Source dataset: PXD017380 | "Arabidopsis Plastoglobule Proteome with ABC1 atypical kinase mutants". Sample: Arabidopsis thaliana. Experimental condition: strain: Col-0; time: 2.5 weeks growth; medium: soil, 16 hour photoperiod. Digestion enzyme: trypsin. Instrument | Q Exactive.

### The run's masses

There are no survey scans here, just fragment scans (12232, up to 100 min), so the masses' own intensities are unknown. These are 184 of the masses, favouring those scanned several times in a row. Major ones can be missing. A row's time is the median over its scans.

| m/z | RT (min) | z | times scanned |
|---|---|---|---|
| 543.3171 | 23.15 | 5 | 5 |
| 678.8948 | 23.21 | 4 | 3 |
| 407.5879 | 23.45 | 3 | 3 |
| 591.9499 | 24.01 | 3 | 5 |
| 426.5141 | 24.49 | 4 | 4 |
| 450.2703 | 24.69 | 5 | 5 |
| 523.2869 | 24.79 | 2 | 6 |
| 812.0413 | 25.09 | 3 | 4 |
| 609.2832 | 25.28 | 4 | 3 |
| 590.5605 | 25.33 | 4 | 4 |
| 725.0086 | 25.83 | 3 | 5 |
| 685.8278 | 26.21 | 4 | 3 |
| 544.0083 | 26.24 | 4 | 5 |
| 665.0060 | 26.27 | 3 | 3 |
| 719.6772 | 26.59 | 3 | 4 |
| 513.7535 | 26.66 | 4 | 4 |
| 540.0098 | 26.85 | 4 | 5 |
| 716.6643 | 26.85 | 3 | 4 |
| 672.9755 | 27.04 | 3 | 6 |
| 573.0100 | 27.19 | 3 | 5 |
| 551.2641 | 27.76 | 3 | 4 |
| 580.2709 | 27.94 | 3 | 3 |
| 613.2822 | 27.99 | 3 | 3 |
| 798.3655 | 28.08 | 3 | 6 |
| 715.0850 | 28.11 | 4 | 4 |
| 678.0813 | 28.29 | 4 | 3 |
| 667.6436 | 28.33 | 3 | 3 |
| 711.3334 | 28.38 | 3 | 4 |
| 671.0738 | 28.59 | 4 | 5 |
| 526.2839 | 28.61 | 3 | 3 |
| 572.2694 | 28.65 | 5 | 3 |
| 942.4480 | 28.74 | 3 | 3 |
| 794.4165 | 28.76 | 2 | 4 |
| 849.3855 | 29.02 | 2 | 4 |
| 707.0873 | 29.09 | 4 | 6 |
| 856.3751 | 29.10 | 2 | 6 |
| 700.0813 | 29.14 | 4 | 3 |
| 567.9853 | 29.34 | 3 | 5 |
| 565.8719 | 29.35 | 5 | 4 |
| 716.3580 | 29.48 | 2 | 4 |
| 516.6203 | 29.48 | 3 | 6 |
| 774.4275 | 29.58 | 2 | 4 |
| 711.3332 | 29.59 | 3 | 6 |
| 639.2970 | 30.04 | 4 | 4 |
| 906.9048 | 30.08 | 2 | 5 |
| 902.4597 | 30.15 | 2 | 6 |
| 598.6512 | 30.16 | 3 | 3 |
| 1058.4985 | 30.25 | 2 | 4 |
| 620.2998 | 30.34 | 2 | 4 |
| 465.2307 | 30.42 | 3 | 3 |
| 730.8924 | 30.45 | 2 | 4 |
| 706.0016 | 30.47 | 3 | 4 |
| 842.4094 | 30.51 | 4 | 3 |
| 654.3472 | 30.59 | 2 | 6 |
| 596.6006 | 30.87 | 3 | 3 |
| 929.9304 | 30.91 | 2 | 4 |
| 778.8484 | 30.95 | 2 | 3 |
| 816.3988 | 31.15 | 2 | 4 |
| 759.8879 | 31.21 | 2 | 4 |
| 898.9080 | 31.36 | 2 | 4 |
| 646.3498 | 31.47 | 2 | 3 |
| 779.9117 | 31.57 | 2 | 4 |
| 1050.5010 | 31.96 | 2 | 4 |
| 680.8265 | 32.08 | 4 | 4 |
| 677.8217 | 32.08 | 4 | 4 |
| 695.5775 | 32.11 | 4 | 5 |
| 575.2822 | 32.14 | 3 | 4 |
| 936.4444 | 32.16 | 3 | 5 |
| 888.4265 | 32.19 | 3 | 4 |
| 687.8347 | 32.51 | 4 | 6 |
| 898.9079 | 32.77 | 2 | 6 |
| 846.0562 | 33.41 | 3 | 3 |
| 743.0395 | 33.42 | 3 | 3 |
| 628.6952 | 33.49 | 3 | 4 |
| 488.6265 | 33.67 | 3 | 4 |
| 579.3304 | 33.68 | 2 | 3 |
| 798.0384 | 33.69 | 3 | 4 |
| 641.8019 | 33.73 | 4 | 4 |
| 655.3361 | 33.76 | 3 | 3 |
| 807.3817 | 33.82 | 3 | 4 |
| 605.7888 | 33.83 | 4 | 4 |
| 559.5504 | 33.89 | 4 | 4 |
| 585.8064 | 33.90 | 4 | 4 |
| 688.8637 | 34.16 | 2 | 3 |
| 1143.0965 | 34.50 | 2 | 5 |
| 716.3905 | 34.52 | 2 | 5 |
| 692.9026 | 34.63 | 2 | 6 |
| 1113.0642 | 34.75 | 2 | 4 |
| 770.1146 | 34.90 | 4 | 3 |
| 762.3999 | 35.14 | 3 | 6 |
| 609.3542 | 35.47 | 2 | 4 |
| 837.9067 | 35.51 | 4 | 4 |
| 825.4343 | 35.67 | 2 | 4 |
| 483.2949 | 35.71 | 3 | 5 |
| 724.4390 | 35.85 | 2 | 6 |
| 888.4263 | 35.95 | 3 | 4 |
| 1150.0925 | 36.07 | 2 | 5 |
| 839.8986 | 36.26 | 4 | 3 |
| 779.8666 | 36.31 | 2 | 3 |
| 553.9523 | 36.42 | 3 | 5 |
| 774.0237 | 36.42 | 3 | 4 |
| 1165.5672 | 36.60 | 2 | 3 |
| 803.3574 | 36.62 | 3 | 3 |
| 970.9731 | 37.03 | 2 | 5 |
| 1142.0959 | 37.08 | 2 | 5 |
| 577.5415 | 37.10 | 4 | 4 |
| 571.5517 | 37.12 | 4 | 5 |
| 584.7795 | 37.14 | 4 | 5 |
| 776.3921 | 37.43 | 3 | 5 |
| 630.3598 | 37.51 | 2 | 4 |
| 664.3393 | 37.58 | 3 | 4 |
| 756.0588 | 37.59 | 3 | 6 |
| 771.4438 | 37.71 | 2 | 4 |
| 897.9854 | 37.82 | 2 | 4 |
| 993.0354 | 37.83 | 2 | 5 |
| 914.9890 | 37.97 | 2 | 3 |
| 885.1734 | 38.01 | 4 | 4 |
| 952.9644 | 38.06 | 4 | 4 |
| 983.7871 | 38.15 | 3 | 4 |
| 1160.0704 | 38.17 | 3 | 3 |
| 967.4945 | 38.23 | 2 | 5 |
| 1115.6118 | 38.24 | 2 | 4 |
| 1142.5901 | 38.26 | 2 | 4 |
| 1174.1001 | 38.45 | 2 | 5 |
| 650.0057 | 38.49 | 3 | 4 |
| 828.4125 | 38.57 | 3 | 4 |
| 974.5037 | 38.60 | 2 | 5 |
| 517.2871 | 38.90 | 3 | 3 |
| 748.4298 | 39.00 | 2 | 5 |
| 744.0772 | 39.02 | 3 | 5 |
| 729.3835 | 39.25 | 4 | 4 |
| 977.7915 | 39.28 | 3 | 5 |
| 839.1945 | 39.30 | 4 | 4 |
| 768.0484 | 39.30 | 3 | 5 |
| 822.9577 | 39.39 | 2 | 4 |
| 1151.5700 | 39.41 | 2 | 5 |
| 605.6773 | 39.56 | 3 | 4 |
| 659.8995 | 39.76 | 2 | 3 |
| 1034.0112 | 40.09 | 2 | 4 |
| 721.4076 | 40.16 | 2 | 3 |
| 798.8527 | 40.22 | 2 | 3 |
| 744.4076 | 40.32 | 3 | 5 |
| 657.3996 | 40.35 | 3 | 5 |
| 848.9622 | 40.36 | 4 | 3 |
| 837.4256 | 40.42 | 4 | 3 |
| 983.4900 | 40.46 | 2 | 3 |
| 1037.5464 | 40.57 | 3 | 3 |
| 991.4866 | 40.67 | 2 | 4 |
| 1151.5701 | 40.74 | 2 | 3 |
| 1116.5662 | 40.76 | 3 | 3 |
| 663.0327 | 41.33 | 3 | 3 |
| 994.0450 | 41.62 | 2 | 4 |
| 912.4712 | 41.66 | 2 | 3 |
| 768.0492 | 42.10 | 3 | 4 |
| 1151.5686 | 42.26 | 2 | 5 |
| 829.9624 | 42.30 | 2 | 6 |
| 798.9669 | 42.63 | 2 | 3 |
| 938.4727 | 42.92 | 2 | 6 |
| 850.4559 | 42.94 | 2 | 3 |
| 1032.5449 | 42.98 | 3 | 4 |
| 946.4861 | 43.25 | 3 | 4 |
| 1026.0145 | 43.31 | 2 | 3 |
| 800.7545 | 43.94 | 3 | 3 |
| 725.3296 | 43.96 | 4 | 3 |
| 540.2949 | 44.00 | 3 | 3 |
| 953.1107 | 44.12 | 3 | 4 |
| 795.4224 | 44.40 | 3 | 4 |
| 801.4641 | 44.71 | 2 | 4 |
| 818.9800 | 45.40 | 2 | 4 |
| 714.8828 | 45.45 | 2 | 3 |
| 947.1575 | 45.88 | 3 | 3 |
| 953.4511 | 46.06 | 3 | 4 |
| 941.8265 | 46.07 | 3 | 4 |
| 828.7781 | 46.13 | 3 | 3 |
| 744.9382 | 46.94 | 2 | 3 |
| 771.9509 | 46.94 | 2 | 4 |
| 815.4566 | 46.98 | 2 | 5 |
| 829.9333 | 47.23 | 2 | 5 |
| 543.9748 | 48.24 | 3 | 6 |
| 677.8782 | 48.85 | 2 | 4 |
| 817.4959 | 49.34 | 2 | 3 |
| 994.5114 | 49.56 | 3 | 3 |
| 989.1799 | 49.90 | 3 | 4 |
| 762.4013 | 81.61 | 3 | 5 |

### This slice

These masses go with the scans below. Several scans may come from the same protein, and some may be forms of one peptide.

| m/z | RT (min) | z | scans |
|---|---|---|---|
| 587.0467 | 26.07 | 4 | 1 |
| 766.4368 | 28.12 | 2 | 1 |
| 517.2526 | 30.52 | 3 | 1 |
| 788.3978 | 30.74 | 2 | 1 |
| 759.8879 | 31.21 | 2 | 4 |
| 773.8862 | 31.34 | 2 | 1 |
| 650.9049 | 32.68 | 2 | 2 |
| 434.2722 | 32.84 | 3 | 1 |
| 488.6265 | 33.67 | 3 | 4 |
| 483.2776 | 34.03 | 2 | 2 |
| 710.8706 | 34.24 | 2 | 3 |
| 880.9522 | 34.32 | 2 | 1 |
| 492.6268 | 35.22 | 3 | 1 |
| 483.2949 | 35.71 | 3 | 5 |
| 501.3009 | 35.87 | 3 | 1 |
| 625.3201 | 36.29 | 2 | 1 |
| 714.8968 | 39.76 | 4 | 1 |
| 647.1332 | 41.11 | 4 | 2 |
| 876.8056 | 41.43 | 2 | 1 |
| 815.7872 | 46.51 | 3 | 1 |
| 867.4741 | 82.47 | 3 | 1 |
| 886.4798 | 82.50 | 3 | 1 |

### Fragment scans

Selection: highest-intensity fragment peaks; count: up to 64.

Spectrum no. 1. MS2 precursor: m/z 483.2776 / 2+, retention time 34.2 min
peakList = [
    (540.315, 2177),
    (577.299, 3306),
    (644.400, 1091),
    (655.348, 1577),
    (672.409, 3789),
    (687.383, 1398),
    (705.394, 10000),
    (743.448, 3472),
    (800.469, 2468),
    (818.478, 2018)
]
Likeliest peptide: FLKPSVAGF (prob. 99%)
Protein: Phosphoglycerate kinase 1, chloroplastic (PGK1, Q9LD57) (or a close relative)
Annotation: {"y6": 577.299, "y7": 705.394, "y8": 818.478, "b6": 672.409, "b7": 743.448, "b8": 800.469, "y7-H2O": 687.383}

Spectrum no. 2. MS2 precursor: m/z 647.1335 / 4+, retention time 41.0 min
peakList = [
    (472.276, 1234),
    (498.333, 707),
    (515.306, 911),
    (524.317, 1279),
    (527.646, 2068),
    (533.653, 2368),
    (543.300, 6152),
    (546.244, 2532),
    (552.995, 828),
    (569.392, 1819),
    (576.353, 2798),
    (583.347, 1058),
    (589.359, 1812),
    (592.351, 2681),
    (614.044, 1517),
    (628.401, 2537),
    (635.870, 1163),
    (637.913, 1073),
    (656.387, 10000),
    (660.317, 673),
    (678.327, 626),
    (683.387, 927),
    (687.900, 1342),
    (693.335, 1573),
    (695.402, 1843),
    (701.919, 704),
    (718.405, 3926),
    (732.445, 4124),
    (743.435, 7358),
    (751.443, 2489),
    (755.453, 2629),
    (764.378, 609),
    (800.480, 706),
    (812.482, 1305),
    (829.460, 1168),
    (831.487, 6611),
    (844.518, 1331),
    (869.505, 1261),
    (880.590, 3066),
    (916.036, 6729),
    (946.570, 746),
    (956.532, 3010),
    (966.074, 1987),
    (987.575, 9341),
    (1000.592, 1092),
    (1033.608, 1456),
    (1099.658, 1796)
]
Likeliest peptide: RPFAAIVGGSKVSSKIGVIESLLEK (prob. 99%)
Protein: Phosphoglycerate kinase 1, chloroplastic (PGK1, Q9LD57) (or a close relative)
Annotation: {"y5": 589.359, "y6": 718.405, "y7": 831.487, "y9": 987.575, "y13^2": 701.919, "y14^2": 751.443, "y18^2": 916.036, "b4": 472.276, "b5": 543.300, "b6": 656.387, "b7": 755.453, "b8": 812.482, "b9": 869.505, "b10": 956.532, "b12^2": 592.351, "b13^2": 635.870, "b15^2": 743.435, "b16^3": 533.653, "b21^3": 695.402, "b12-H2O^2": 583.347, "b21-H2O^2": 1033.608, "a6": 628.401}

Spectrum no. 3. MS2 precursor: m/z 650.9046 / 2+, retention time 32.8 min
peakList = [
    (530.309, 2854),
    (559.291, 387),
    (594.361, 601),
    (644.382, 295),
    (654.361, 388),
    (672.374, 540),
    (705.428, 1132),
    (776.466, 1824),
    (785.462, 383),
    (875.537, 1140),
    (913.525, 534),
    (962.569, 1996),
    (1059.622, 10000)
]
Likeliest peptide: LKPSVAGFLLQK (prob. 99%)
Protein: Phosphoglycerate kinase 1, chloroplastic (PGK1, Q9LD57) (or a close relative)
Annotation: {"y6": 705.428, "y7": 776.466, "y8": 875.537, "y9": 962.569, "y10": 1059.622, "y10^2": 530.309, "y11^2": 594.361, "int(PSVAGF)": 559.291}

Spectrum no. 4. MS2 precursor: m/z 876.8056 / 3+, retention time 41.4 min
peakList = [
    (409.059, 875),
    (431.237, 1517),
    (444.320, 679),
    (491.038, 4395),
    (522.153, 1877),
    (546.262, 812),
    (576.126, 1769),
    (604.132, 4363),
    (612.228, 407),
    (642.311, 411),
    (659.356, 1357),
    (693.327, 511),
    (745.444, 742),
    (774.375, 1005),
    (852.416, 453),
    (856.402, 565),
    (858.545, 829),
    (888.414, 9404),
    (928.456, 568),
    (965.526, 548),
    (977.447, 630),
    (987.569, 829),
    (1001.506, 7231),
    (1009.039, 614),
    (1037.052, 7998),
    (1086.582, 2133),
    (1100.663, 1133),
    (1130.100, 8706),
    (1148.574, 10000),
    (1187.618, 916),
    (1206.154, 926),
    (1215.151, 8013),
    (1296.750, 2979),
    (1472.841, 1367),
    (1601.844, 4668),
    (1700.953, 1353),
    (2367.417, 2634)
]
Likeliest peptide: AQGLSVGS(fo)SLVEEDKLELATELLAK (prob. 45%); alternatively AQGLSVGSS(fo)LVEEDKLELATELLAK (prob. 45%); alternatively something unlisted (prob. 10%)
Protein: Phosphoglycerate kinase 1, chloroplastic (PGK1, Q9LD57)
Annotation (first sequence): {"y4": 444.320, "y7": 745.444, "y8": 858.545, "y9": 987.569, "y10": 1100.663, "y13": 1472.841, "y14": 1601.844, "y15": 1700.953, "y19^2": 1037.052, "y20^2": 1086.582, "y21^2": 1130.100, "y23^2": 1215.151, "b10": 928.456, "b23^2": 1206.154}

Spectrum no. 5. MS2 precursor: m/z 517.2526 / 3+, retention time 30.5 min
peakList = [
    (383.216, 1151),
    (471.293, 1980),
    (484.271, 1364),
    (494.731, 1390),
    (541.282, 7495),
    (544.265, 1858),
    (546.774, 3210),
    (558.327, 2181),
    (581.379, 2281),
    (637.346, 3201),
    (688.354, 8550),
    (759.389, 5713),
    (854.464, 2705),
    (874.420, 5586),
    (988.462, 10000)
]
Likeliest peptide: ADLYVNDAFGTAHR (prob. 99%)
Protein: Phosphoglycerate kinase 1, chloroplastic (PGK1, Q9LD57) (or a close relative)
Annotation: {"y3": 383.216, "y4": 484.271, "y5": 541.282, "y6": 688.354, "y7": 759.389, "y8": 874.420, "y9": 988.462, "y9^2": 494.731, "y10^2": 544.265}

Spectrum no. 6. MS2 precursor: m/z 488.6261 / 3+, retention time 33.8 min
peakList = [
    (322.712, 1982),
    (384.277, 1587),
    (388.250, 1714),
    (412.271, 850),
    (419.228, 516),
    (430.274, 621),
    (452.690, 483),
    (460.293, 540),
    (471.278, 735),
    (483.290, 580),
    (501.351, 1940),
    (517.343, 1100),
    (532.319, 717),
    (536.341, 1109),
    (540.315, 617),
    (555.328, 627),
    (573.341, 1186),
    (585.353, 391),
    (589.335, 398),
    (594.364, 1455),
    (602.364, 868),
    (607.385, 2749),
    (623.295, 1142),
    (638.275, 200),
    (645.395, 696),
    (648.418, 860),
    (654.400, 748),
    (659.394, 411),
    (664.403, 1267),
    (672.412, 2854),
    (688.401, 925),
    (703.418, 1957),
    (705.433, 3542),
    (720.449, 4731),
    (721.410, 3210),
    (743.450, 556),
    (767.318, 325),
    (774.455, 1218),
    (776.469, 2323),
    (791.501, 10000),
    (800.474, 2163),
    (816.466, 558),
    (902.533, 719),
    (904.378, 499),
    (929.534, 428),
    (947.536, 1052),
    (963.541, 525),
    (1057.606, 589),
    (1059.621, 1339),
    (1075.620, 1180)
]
Likeliest peptide: unknown

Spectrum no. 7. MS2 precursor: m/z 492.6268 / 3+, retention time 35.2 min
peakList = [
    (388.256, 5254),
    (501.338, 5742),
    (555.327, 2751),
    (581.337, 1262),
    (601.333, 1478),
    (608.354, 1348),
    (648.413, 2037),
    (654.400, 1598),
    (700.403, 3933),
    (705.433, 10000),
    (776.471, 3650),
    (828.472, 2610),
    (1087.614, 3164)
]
Likeliest peptide: FLKPS(fo)VAGFLLQK (prob. 85%); alternatively something unlisted (prob. 15%)
Protein: Phosphoglycerate kinase 1, chloroplastic (PGK1, Q9LD57) (or a close relative)
Annotation: {"y3": 388.256, "y4": 501.338, "y5": 648.413, "y6": 705.433, "y7": 776.471, "y10": 1087.614, "y11^2": 608.354, "b5": 601.333, "b6": 700.403, "b8": 828.472}

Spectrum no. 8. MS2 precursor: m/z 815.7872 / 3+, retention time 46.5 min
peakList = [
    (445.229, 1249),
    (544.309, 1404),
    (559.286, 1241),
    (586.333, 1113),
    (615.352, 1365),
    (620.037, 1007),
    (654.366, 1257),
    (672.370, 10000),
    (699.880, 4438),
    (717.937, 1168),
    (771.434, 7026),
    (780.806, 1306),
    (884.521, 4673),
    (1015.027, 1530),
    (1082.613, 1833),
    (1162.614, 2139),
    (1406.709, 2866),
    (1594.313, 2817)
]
Likeliest peptide: PSVAGFLLQKELDYLVGAVSNPK (prob. 90%)
Protein: Phosphoglycerate kinase 1, chloroplastic (PGK1, Q9LD57) (or a close relative)
Annotation: {"y5": 544.309, "y6": 615.352, "y8": 771.434, "y9": 884.521, "y11": 1162.614, "b6": 559.286, "b7": 672.370, "b13^2": 699.880, "b7-H2O": 654.366}

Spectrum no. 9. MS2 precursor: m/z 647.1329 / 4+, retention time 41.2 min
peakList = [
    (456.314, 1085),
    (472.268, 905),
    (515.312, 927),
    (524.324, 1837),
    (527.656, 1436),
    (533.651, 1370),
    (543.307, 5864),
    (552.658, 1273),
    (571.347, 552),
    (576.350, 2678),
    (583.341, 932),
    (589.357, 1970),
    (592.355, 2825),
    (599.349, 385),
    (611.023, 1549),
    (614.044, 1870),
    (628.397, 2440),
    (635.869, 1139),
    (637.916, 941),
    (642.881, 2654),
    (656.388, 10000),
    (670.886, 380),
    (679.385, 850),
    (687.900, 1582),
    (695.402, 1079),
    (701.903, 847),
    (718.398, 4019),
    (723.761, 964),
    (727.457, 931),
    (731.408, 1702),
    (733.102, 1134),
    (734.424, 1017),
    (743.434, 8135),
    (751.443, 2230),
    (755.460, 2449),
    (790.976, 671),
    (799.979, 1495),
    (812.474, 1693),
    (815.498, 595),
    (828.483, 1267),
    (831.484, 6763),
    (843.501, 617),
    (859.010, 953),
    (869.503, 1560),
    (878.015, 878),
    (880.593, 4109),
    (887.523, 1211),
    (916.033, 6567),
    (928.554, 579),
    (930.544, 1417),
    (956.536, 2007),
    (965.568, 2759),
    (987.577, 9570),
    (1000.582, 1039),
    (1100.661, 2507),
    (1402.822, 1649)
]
The same precursor as scan 2 and at about the same time. The peaks in common include that scan's b16^3, b21^3, y5, y6, y7, y9, y14^2 and y18^2.
Likeliest peptide: RPFAAIVGGSKVSSKIGVIESLLEK (prob. 99%)
Protein: Phosphoglycerate kinase 1, chloroplastic (PGK1, Q9LD57) (or a close relative)
Annotation: {"y5": 589.357, "y6": 718.398, "y7": 831.484, "y8": 930.544, "y9": 987.577, "y10": 1100.661, "y13": 1402.822, "y14^2": 751.443, "y15^2": 815.498, "y16^2": 859.010, "y17^2": 887.523, "y18^2": 916.033, "y18^3": 611.023, "y19^2": 965.568, "b4": 472.268, "b5": 543.307, "b6": 656.388, "b7": 755.460, "b8": 812.474, "b9": 869.503, "b10": 956.536, "b12^2": 592.355, "b13^2": 635.869, "b14^2": 679.385, "b15^2": 743.434, "b16^2": 799.979, "b16^3": 533.651, "b17^2": 828.483, "b17^3": 552.658, "b18^2": 878.015, "b21^3": 695.402, "b22^3": 733.102, "y5-H2O": 571.347, "b12-H2O^2": 583.341, "b15-H2O^2": 734.424, "b16-H2O^2": 790.976, "a5": 515.312, "a6": 628.397, "parent-NH3^4": 642.881}

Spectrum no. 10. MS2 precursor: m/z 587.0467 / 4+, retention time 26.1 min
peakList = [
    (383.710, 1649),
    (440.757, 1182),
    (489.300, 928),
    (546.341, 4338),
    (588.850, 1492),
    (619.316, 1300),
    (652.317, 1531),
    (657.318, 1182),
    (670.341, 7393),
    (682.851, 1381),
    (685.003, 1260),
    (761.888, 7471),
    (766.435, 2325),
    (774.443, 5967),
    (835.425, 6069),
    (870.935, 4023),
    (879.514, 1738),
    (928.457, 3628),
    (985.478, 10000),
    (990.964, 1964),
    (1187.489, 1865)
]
Likeliest peptide: LYVNDAFGTAHRAHASTEGVTK (prob. 90%)
Protein: Phosphoglycerate kinase 1, chloroplastic (PGK1, Q9LD57) (or a close relative)
Annotation: {"y13^2": 682.851, "y15^2": 761.888, "y16^2": 835.425, "y17^2": 870.935, "y18^2": 928.457, "y19^2": 985.478, "y19^3": 657.318, "b19-H2O^2": 990.964}

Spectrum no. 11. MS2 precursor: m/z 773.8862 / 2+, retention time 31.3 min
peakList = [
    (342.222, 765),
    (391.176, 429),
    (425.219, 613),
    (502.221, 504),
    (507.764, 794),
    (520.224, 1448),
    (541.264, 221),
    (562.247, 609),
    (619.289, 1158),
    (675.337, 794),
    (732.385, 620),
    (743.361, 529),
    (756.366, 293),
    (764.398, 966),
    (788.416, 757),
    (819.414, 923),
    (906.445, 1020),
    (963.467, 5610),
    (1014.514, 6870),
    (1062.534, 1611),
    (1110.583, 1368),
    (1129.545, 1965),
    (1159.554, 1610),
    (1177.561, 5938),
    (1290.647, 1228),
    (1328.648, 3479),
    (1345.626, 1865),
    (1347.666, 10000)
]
Likeliest peptide: AQGLS(fo)VGSSLVEEDK (prob. 90%)
Protein: Phosphoglycerate kinase 1, chloroplastic (PGK1, Q9LD57) (or a close relative)
Annotation: {"y4": 520.224, "y5": 619.289, "y6": 732.385, "y7": 819.414, "y8": 906.445, "y9": 963.467, "y10": 1062.534, "y11": 1177.561, "y12": 1290.647, "y13": 1347.666, "y4-H2O": 502.221, "y11-H2O": 1159.554}

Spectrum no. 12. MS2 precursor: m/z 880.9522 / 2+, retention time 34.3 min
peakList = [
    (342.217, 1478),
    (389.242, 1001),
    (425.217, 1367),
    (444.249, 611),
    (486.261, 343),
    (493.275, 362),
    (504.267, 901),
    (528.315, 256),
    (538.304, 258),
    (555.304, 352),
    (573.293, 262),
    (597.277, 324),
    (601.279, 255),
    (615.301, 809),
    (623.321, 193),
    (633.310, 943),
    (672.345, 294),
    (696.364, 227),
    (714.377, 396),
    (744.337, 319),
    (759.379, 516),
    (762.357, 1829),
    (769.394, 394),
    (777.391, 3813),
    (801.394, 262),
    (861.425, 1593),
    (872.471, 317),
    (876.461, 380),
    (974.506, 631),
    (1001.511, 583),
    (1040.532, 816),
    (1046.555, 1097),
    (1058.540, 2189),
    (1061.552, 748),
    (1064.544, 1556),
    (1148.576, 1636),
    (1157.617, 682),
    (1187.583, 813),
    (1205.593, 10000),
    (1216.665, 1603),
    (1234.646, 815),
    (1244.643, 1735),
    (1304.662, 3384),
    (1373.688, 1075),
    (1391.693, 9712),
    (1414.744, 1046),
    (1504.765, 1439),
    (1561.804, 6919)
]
Compared with scan 11, the neutral mass is about 214.13 Da heavier. Shifted by that mass: scan 11's y11 to 1391.693 (y13 here), y12 to 1504.765 (y14 here), y13 to 1561.804 (y15 here).
Likeliest peptide: AQGLSVGSSLVEEDKLE (prob. 99%)
Protein: Phosphoglycerate kinase 1, chloroplastic (PGK1, Q9LD57) (or a close relative)
Annotation: {"y3": 389.242, "y4": 504.267, "y5": 633.310, "y6": 762.357, "y7": 861.425, "y8": 974.506, "y9": 1061.552, "y10": 1148.576, "y11": 1205.593, "y12": 1304.662, "y13": 1391.693, "y14": 1504.765, "y15": 1561.804, "y4-H2O": 486.261, "y5-H2O": 615.301, "y6-H2O": 744.337, "y11-H2O": 1187.583, "y13-H2O": 1373.688, "b6-H2O": 538.304, "b9-H2O": 769.394}

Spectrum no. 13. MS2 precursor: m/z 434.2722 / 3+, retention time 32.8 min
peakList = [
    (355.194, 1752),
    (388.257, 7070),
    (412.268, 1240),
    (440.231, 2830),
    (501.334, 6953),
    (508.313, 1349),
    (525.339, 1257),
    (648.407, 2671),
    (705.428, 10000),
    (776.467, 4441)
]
Against scan 7, this peptide measures about 175.06 Da lighter. Shared peaks include that scan's y3, y4, y5, y6 and y7. Shifted by that mass: scan 7's b6 to 525.339 (b5 here).
Likeliest peptide: LKPSVAGFLLQK (prob. 90%)
Protein: Phosphoglycerate kinase 1, chloroplastic (PGK1, Q9LD57) (or a close relative)
Annotation: {"y3": 388.257, "y4": 501.334, "y5": 648.407, "y6": 705.428, "y7": 776.467, "b5": 525.339, "b5-NH3": 508.313}

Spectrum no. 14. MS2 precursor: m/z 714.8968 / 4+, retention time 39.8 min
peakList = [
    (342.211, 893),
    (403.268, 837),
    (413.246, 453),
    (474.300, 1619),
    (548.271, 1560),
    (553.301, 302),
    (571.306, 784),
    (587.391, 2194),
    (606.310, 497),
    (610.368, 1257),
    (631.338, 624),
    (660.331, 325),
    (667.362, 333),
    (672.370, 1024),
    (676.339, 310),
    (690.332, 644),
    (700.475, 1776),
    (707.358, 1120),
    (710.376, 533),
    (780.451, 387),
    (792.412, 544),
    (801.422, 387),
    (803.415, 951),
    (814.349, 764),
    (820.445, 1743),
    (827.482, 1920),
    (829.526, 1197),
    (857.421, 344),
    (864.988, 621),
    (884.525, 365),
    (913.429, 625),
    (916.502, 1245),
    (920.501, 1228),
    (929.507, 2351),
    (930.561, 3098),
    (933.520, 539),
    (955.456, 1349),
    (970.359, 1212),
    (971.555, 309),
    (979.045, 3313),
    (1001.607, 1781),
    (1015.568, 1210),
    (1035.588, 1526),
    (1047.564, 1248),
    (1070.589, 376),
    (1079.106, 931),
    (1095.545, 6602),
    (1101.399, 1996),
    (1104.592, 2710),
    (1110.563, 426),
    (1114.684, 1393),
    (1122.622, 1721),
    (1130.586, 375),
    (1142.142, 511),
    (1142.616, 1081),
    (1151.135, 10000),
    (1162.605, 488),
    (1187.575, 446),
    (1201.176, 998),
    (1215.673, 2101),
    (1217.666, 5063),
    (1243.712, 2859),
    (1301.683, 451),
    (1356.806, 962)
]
Likeliest peptide: AQGLSVGSSLVEEDKLELATELLAK(cam)AK (prob. 65%); alternatively AQGLSVGSSLVEEDKLELATELLAKAK(cam) (prob. 5%); alternatively something unlisted (prob. 30%)
Protein: Phosphoglycerate kinase 1, chloroplastic (PGK1, Q9LD57), if the peptide is right
Annotation (first sequence): {"y3": 403.268, "y4": 474.300, "y5": 587.391, "y6": 700.475, "y7": 829.526, "y8": 930.561, "y9": 1001.607, "y10": 1114.684, "y11": 1243.712, "y12": 1356.806, "y15^2": 864.988, "y16^2": 929.507, "y17^2": 979.045, "y18^2": 1035.588, "y19^2": 1079.106, "y20^2": 1122.622, "y21^2": 1151.135, "y16-H2O^2": 920.501, "y19-NH3^2": 1070.589, "y21-H2O^2": 1142.142, "y21-NH3^2": 1142.616, "b12-H2O": 1110.563}

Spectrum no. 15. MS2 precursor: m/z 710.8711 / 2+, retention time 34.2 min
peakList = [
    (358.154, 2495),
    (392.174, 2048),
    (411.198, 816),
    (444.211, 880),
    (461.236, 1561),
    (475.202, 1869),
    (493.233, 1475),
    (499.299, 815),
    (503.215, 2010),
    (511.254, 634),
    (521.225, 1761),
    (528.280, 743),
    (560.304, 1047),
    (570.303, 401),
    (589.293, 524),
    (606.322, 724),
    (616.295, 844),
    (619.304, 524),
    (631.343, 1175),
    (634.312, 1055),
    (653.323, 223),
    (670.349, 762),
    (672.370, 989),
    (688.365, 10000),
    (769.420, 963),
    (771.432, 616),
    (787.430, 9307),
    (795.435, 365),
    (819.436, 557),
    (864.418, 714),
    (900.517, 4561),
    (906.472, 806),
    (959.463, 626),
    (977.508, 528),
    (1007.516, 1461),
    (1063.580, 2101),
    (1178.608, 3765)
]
Likeliest peptide: ELDYLVGAVSNP(ox)K (prob. 70%); alternatively something unlisted (prob. 30%)
Protein: Phosphoglycerate kinase 1, chloroplastic (PGK1, Q9LD57) (or a close relative), if the peptide is right
Annotation: {"y4": 461.236, "y5": 560.304, "y6": 631.343, "y7": 688.365, "y8": 787.430, "y9": 900.517, "y10": 1063.580, "y11": 1178.608, "b4": 521.225, "b5": 634.312, "y4-NH3": 444.211, "y7-H2O": 670.349, "y8-H2O": 769.420, "b4-H2O": 503.215, "b5-H2O": 616.295, "a4": 493.233}

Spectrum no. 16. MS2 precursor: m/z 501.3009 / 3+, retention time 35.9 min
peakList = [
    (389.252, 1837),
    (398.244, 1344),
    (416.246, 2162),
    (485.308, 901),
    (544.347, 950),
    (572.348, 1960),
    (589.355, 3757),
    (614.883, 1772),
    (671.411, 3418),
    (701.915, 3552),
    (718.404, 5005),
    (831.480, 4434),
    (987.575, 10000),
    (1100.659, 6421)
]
Compared with scan 9, the neutral mass is about 1083.62 Da lighter. Recurring here: scan 9's y5, y6, y7, y9 and y10.
Likeliest peptide: VSSKIGVIESLLEK (prob. 99%)
Protein: Phosphoglycerate kinase 1, chloroplastic (PGK1, Q9LD57) (or a close relative)
Annotation: {"y5": 589.355, "y6": 718.404, "y7": 831.480, "y7^2": 416.246, "y9": 987.575, "y10": 1100.659, "y11^2": 614.883, "y13^2": 701.915, "b6": 572.348, "b7": 671.411, "a6": 544.347}

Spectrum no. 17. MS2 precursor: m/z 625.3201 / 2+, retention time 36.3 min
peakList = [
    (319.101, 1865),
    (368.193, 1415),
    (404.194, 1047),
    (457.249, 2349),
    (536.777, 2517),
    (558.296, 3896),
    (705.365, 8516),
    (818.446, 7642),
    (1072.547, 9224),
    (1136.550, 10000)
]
Likeliest peptide: LGGGM(ox)IFTFYK (prob. 99%)
Protein: Phosphoglycerate kinase 1, chloroplastic (PGK1, Q9LD57) (or a close relative)
Annotation: {"y3": 457.249, "y4": 558.296, "y5": 705.365, "y6": 818.446, "y10": 1136.550, "y10-CH4SO": 1072.547, "b5-CH4SO": 368.193}

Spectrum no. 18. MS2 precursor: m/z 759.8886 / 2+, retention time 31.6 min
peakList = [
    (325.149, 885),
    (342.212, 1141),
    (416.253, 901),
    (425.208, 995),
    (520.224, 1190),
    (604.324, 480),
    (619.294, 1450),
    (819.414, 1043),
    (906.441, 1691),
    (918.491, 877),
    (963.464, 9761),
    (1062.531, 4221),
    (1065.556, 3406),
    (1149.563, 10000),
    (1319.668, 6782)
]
Compared with scan 11, this peptide measures about 28.00 Da lighter. The peaks in common include scan 11's y4, y5, y7, y8, y9 and y10. Moved by the same mass: that scan's y11 to 1149.563, y13 to 1319.668.
Likeliest peptide: AQGLSVGSSLVEEDK (prob. 99%)
Protein: Phosphoglycerate kinase 1, chloroplastic (PGK1, Q9LD57) (or a close relative)
Annotation: {"y4": 520.224, "y5": 619.294, "y7": 819.414, "y8": 906.441, "y9": 963.464, "y10": 1062.531, "y11": 1149.563, "y13": 1319.668}

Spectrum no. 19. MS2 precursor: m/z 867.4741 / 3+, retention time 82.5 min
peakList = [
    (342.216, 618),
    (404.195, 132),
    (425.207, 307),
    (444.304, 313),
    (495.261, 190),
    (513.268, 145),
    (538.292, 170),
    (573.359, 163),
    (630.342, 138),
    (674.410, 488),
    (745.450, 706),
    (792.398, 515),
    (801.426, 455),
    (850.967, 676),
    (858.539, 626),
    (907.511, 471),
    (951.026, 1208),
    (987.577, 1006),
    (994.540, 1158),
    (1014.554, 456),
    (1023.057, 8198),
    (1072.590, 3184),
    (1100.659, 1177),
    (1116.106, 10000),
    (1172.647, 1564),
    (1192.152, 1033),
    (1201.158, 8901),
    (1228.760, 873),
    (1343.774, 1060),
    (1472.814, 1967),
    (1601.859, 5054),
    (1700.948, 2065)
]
Against scan 12, this peptide measures about 839.51 Da heavier. Moved by the same mass: scan 12's y3 to 1228.760 (y11 here), y4 to 1343.774 (y12 here), y5 to 1472.814 (y13 here), y6 to 1601.859 (y14 here), y7 to 1700.948 (y15 here).
Likeliest peptide: AQGLSVGSSLVEEDKLELATELLAK (prob. 99%)
Protein: Phosphoglycerate kinase 1, chloroplastic (PGK1, Q9LD57)
Annotation: {"y5": 573.359, "y6": 674.410, "y7": 745.450, "y8": 858.539, "y9": 987.577, "y10": 1100.659, "y11": 1228.760, "y12": 1343.774, "y13": 1472.814, "y14": 1601.859, "y14^2": 801.426, "y15": 1700.948, "y15^2": 850.967, "y16^2": 907.511, "y17^2": 951.026, "y18^2": 994.540, "y19^2": 1023.057, "y20^2": 1072.590, "y21^2": 1116.106, "y22^2": 1172.647, "y23^2": 1201.158, "b23^2": 1192.152, "y19-NH3^2": 1014.554, "b6-H2O": 538.292}

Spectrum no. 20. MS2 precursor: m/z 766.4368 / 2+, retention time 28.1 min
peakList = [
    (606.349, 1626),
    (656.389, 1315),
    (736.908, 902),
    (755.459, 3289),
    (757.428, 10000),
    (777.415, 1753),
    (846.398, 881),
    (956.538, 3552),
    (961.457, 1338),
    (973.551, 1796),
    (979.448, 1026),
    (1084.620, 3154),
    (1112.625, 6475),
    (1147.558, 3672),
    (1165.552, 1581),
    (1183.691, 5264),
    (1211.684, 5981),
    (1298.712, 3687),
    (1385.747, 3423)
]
Relative to scan 9, the neutral mass is about 1053.64 Da lighter. The peaks in common include scan 9's b6, b7 and b10.
Likeliest peptide: RPFAAIVGGSK(fo)VSSK (prob. 90%)
Protein: Phosphoglycerate kinase 1, chloroplastic (PGK1, Q9LD57) (or a close relative)
Annotation: {"y8": 777.415, "b6": 656.389, "b7": 755.459, "b10": 956.538, "b11": 1112.625, "b12": 1211.684, "b12^2": 606.349, "b13": 1298.712, "b14": 1385.747, "a12": 1183.691, "parent-H2O^2": 757.428}

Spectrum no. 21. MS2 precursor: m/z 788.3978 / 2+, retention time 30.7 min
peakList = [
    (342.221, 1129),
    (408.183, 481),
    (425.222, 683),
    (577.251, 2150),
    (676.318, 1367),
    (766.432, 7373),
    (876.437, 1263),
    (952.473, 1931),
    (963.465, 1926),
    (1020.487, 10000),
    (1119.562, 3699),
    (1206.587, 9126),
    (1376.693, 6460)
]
Likeliest peptide: AQGLSVGSSLVE(cam)EDK (prob. 20%); alternatively AQGLSVGSSLVEE(cam)DK (prob. 20%); alternatively AQGLSVGSSLVEED(cam)K (prob. 20%); alternatively AQGLSVGSSLVEEDK(cam) (prob. 15%); alternatively something unlisted (prob. 25%)
Protein: Phosphoglycerate kinase 1, chloroplastic (PGK1, Q9LD57) (or a close relative), if the peptide is right
Annotation (first sequence): {"y4": 577.251, "y5": 676.318, "y7": 876.437, "y8": 963.465, "y9": 1020.487, "y10": 1119.562, "y11": 1206.587, "y13": 1376.693}

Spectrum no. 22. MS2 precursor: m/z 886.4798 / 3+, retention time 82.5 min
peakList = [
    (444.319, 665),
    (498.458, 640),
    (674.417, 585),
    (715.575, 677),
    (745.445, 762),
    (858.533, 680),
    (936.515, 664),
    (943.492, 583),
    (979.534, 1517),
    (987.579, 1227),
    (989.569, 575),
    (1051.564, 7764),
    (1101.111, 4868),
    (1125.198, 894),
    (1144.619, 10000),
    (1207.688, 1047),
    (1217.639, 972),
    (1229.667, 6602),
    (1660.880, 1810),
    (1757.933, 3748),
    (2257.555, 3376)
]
Likeliest peptide: AQGLSVGSSLVEEDK(cam)LELATELLAK (prob. 30%); alternatively something unlisted (prob. 70%)
Protein: Phosphoglycerate kinase 1, chloroplastic (PGK1, Q9LD57), if the peptide is right
Annotation: {"y4": 444.319, "y6": 674.417, "y7": 745.445, "y8": 858.533, "y9": 987.579, "y15": 1757.933, "y17^2": 979.534, "y19^2": 1051.564, "y20^2": 1101.111, "y21^2": 1144.619, "y23^2": 1229.667}

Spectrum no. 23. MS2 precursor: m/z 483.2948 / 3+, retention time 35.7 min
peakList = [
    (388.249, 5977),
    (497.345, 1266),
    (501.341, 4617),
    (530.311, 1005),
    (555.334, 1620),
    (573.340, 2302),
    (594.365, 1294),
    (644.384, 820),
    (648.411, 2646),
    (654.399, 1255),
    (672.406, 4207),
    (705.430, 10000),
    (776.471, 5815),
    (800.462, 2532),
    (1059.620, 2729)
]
Compared with scan 7, the neutral mass is about 28.00 Da lighter. The peaks in common include scan 7's y3, y4, y5, y6 and y7. Moved by the same mass, divided by the ion's charge: scan 7's b5 to 573.340, b6 to 672.406, b8 to 800.462, y10 to 1059.620, y11^2 to 594.365.
Likeliest peptide: FLKPSVAGFLLQK (prob. 99%)
Protein: Phosphoglycerate kinase 1, chloroplastic (PGK1, Q9LD57) (or a close relative)
Annotation: {"y3": 388.249, "y4": 501.341, "y5": 648.411, "y6": 705.430, "y7": 776.471, "y10": 1059.620, "y10^2": 530.311, "y11^2": 594.365, "b5": 573.340, "b6": 672.406, "b8": 800.462, "b5-H2O": 555.334, "b6-H2O": 654.399}

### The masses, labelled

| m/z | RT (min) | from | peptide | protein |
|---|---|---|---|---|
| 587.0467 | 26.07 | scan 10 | LYVNDAFGTAHRAHASTEGVTK | PGK1 (or a close relative) |
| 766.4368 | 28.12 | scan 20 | RPFAAIVGGSK(fo)VSSK | PGK1 (or a close relative) |
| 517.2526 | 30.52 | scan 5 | ADLYVNDAFGTAHR | PGK1 (or a close relative) |
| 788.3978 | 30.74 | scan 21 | AQGLSVGSSLVE(cam)EDK (only a guess) | PGK1 (or a close relative), if the peptide is right |
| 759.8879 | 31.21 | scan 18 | AQGLSVGSSLVEEDK | PGK1 (or a close relative) |
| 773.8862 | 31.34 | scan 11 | AQGLS(fo)VGSSLVEEDK | PGK1 (or a close relative) |
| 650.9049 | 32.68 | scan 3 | LKPSVAGFLLQK | PGK1 (or a close relative) |
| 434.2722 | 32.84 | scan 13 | LKPSVAGFLLQK | PGK1 (or a close relative) |
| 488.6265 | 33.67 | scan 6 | unassigned | - |
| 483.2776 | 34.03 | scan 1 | FLKPSVAGF | PGK1 (or a close relative) |
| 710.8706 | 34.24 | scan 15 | ELDYLVGAVSNP(ox)K (uncertain) | PGK1 (or a close relative), if the peptide is right |
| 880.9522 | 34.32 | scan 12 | AQGLSVGSSLVEEDKLE | PGK1 (or a close relative) |
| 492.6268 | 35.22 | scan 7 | FLKPS(fo)VAGFLLQK | PGK1 (or a close relative) |
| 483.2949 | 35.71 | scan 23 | FLKPSVAGFLLQK | PGK1 (or a close relative) |
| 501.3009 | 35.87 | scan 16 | VSSKIGVIESLLEK | PGK1 (or a close relative) |
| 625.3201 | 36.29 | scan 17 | LGGGM(ox)IFTFYK | PGK1 (or a close relative) |
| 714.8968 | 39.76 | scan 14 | AQGLSVGSSLVEEDKLELATELLAK(cam)AK (uncertain) | PGK1, if the peptide is right |
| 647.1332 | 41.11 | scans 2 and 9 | RPFAAIVGGSKVSSKIGVIESLLEK | PGK1 (or a close relative) |
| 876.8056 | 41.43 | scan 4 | AQGLSVGS(fo)SLVEEDKLELATELLAK (site uncertain) | PGK1 |
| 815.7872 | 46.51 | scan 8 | PSVAGFLLQKELDYLVGAVSNPK | PGK1 (or a close relative) |
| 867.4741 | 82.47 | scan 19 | AQGLSVGSSLVEEDKLELATELLAK | PGK1 |
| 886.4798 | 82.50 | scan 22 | AQGLSVGSSLVEEDK(cam)LELATELLAK (only a guess) | PGK1, if the peptide is right |

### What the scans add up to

- Scans 1, 2, 3, 4, 5, 7, 8, 9, 10, 11, 12, 13, 16, 17, 18, 19, 20 and 23: 13 peptides of Phosphoglycerate kinase 1, chloroplastic (PGK1, Q9LD57). These scans cover residues 217-291 and 297-332 of its 481 residues. 12 of the peptides could also come from a close relative. Scans 14, 15, 21 and 22 may belong here too.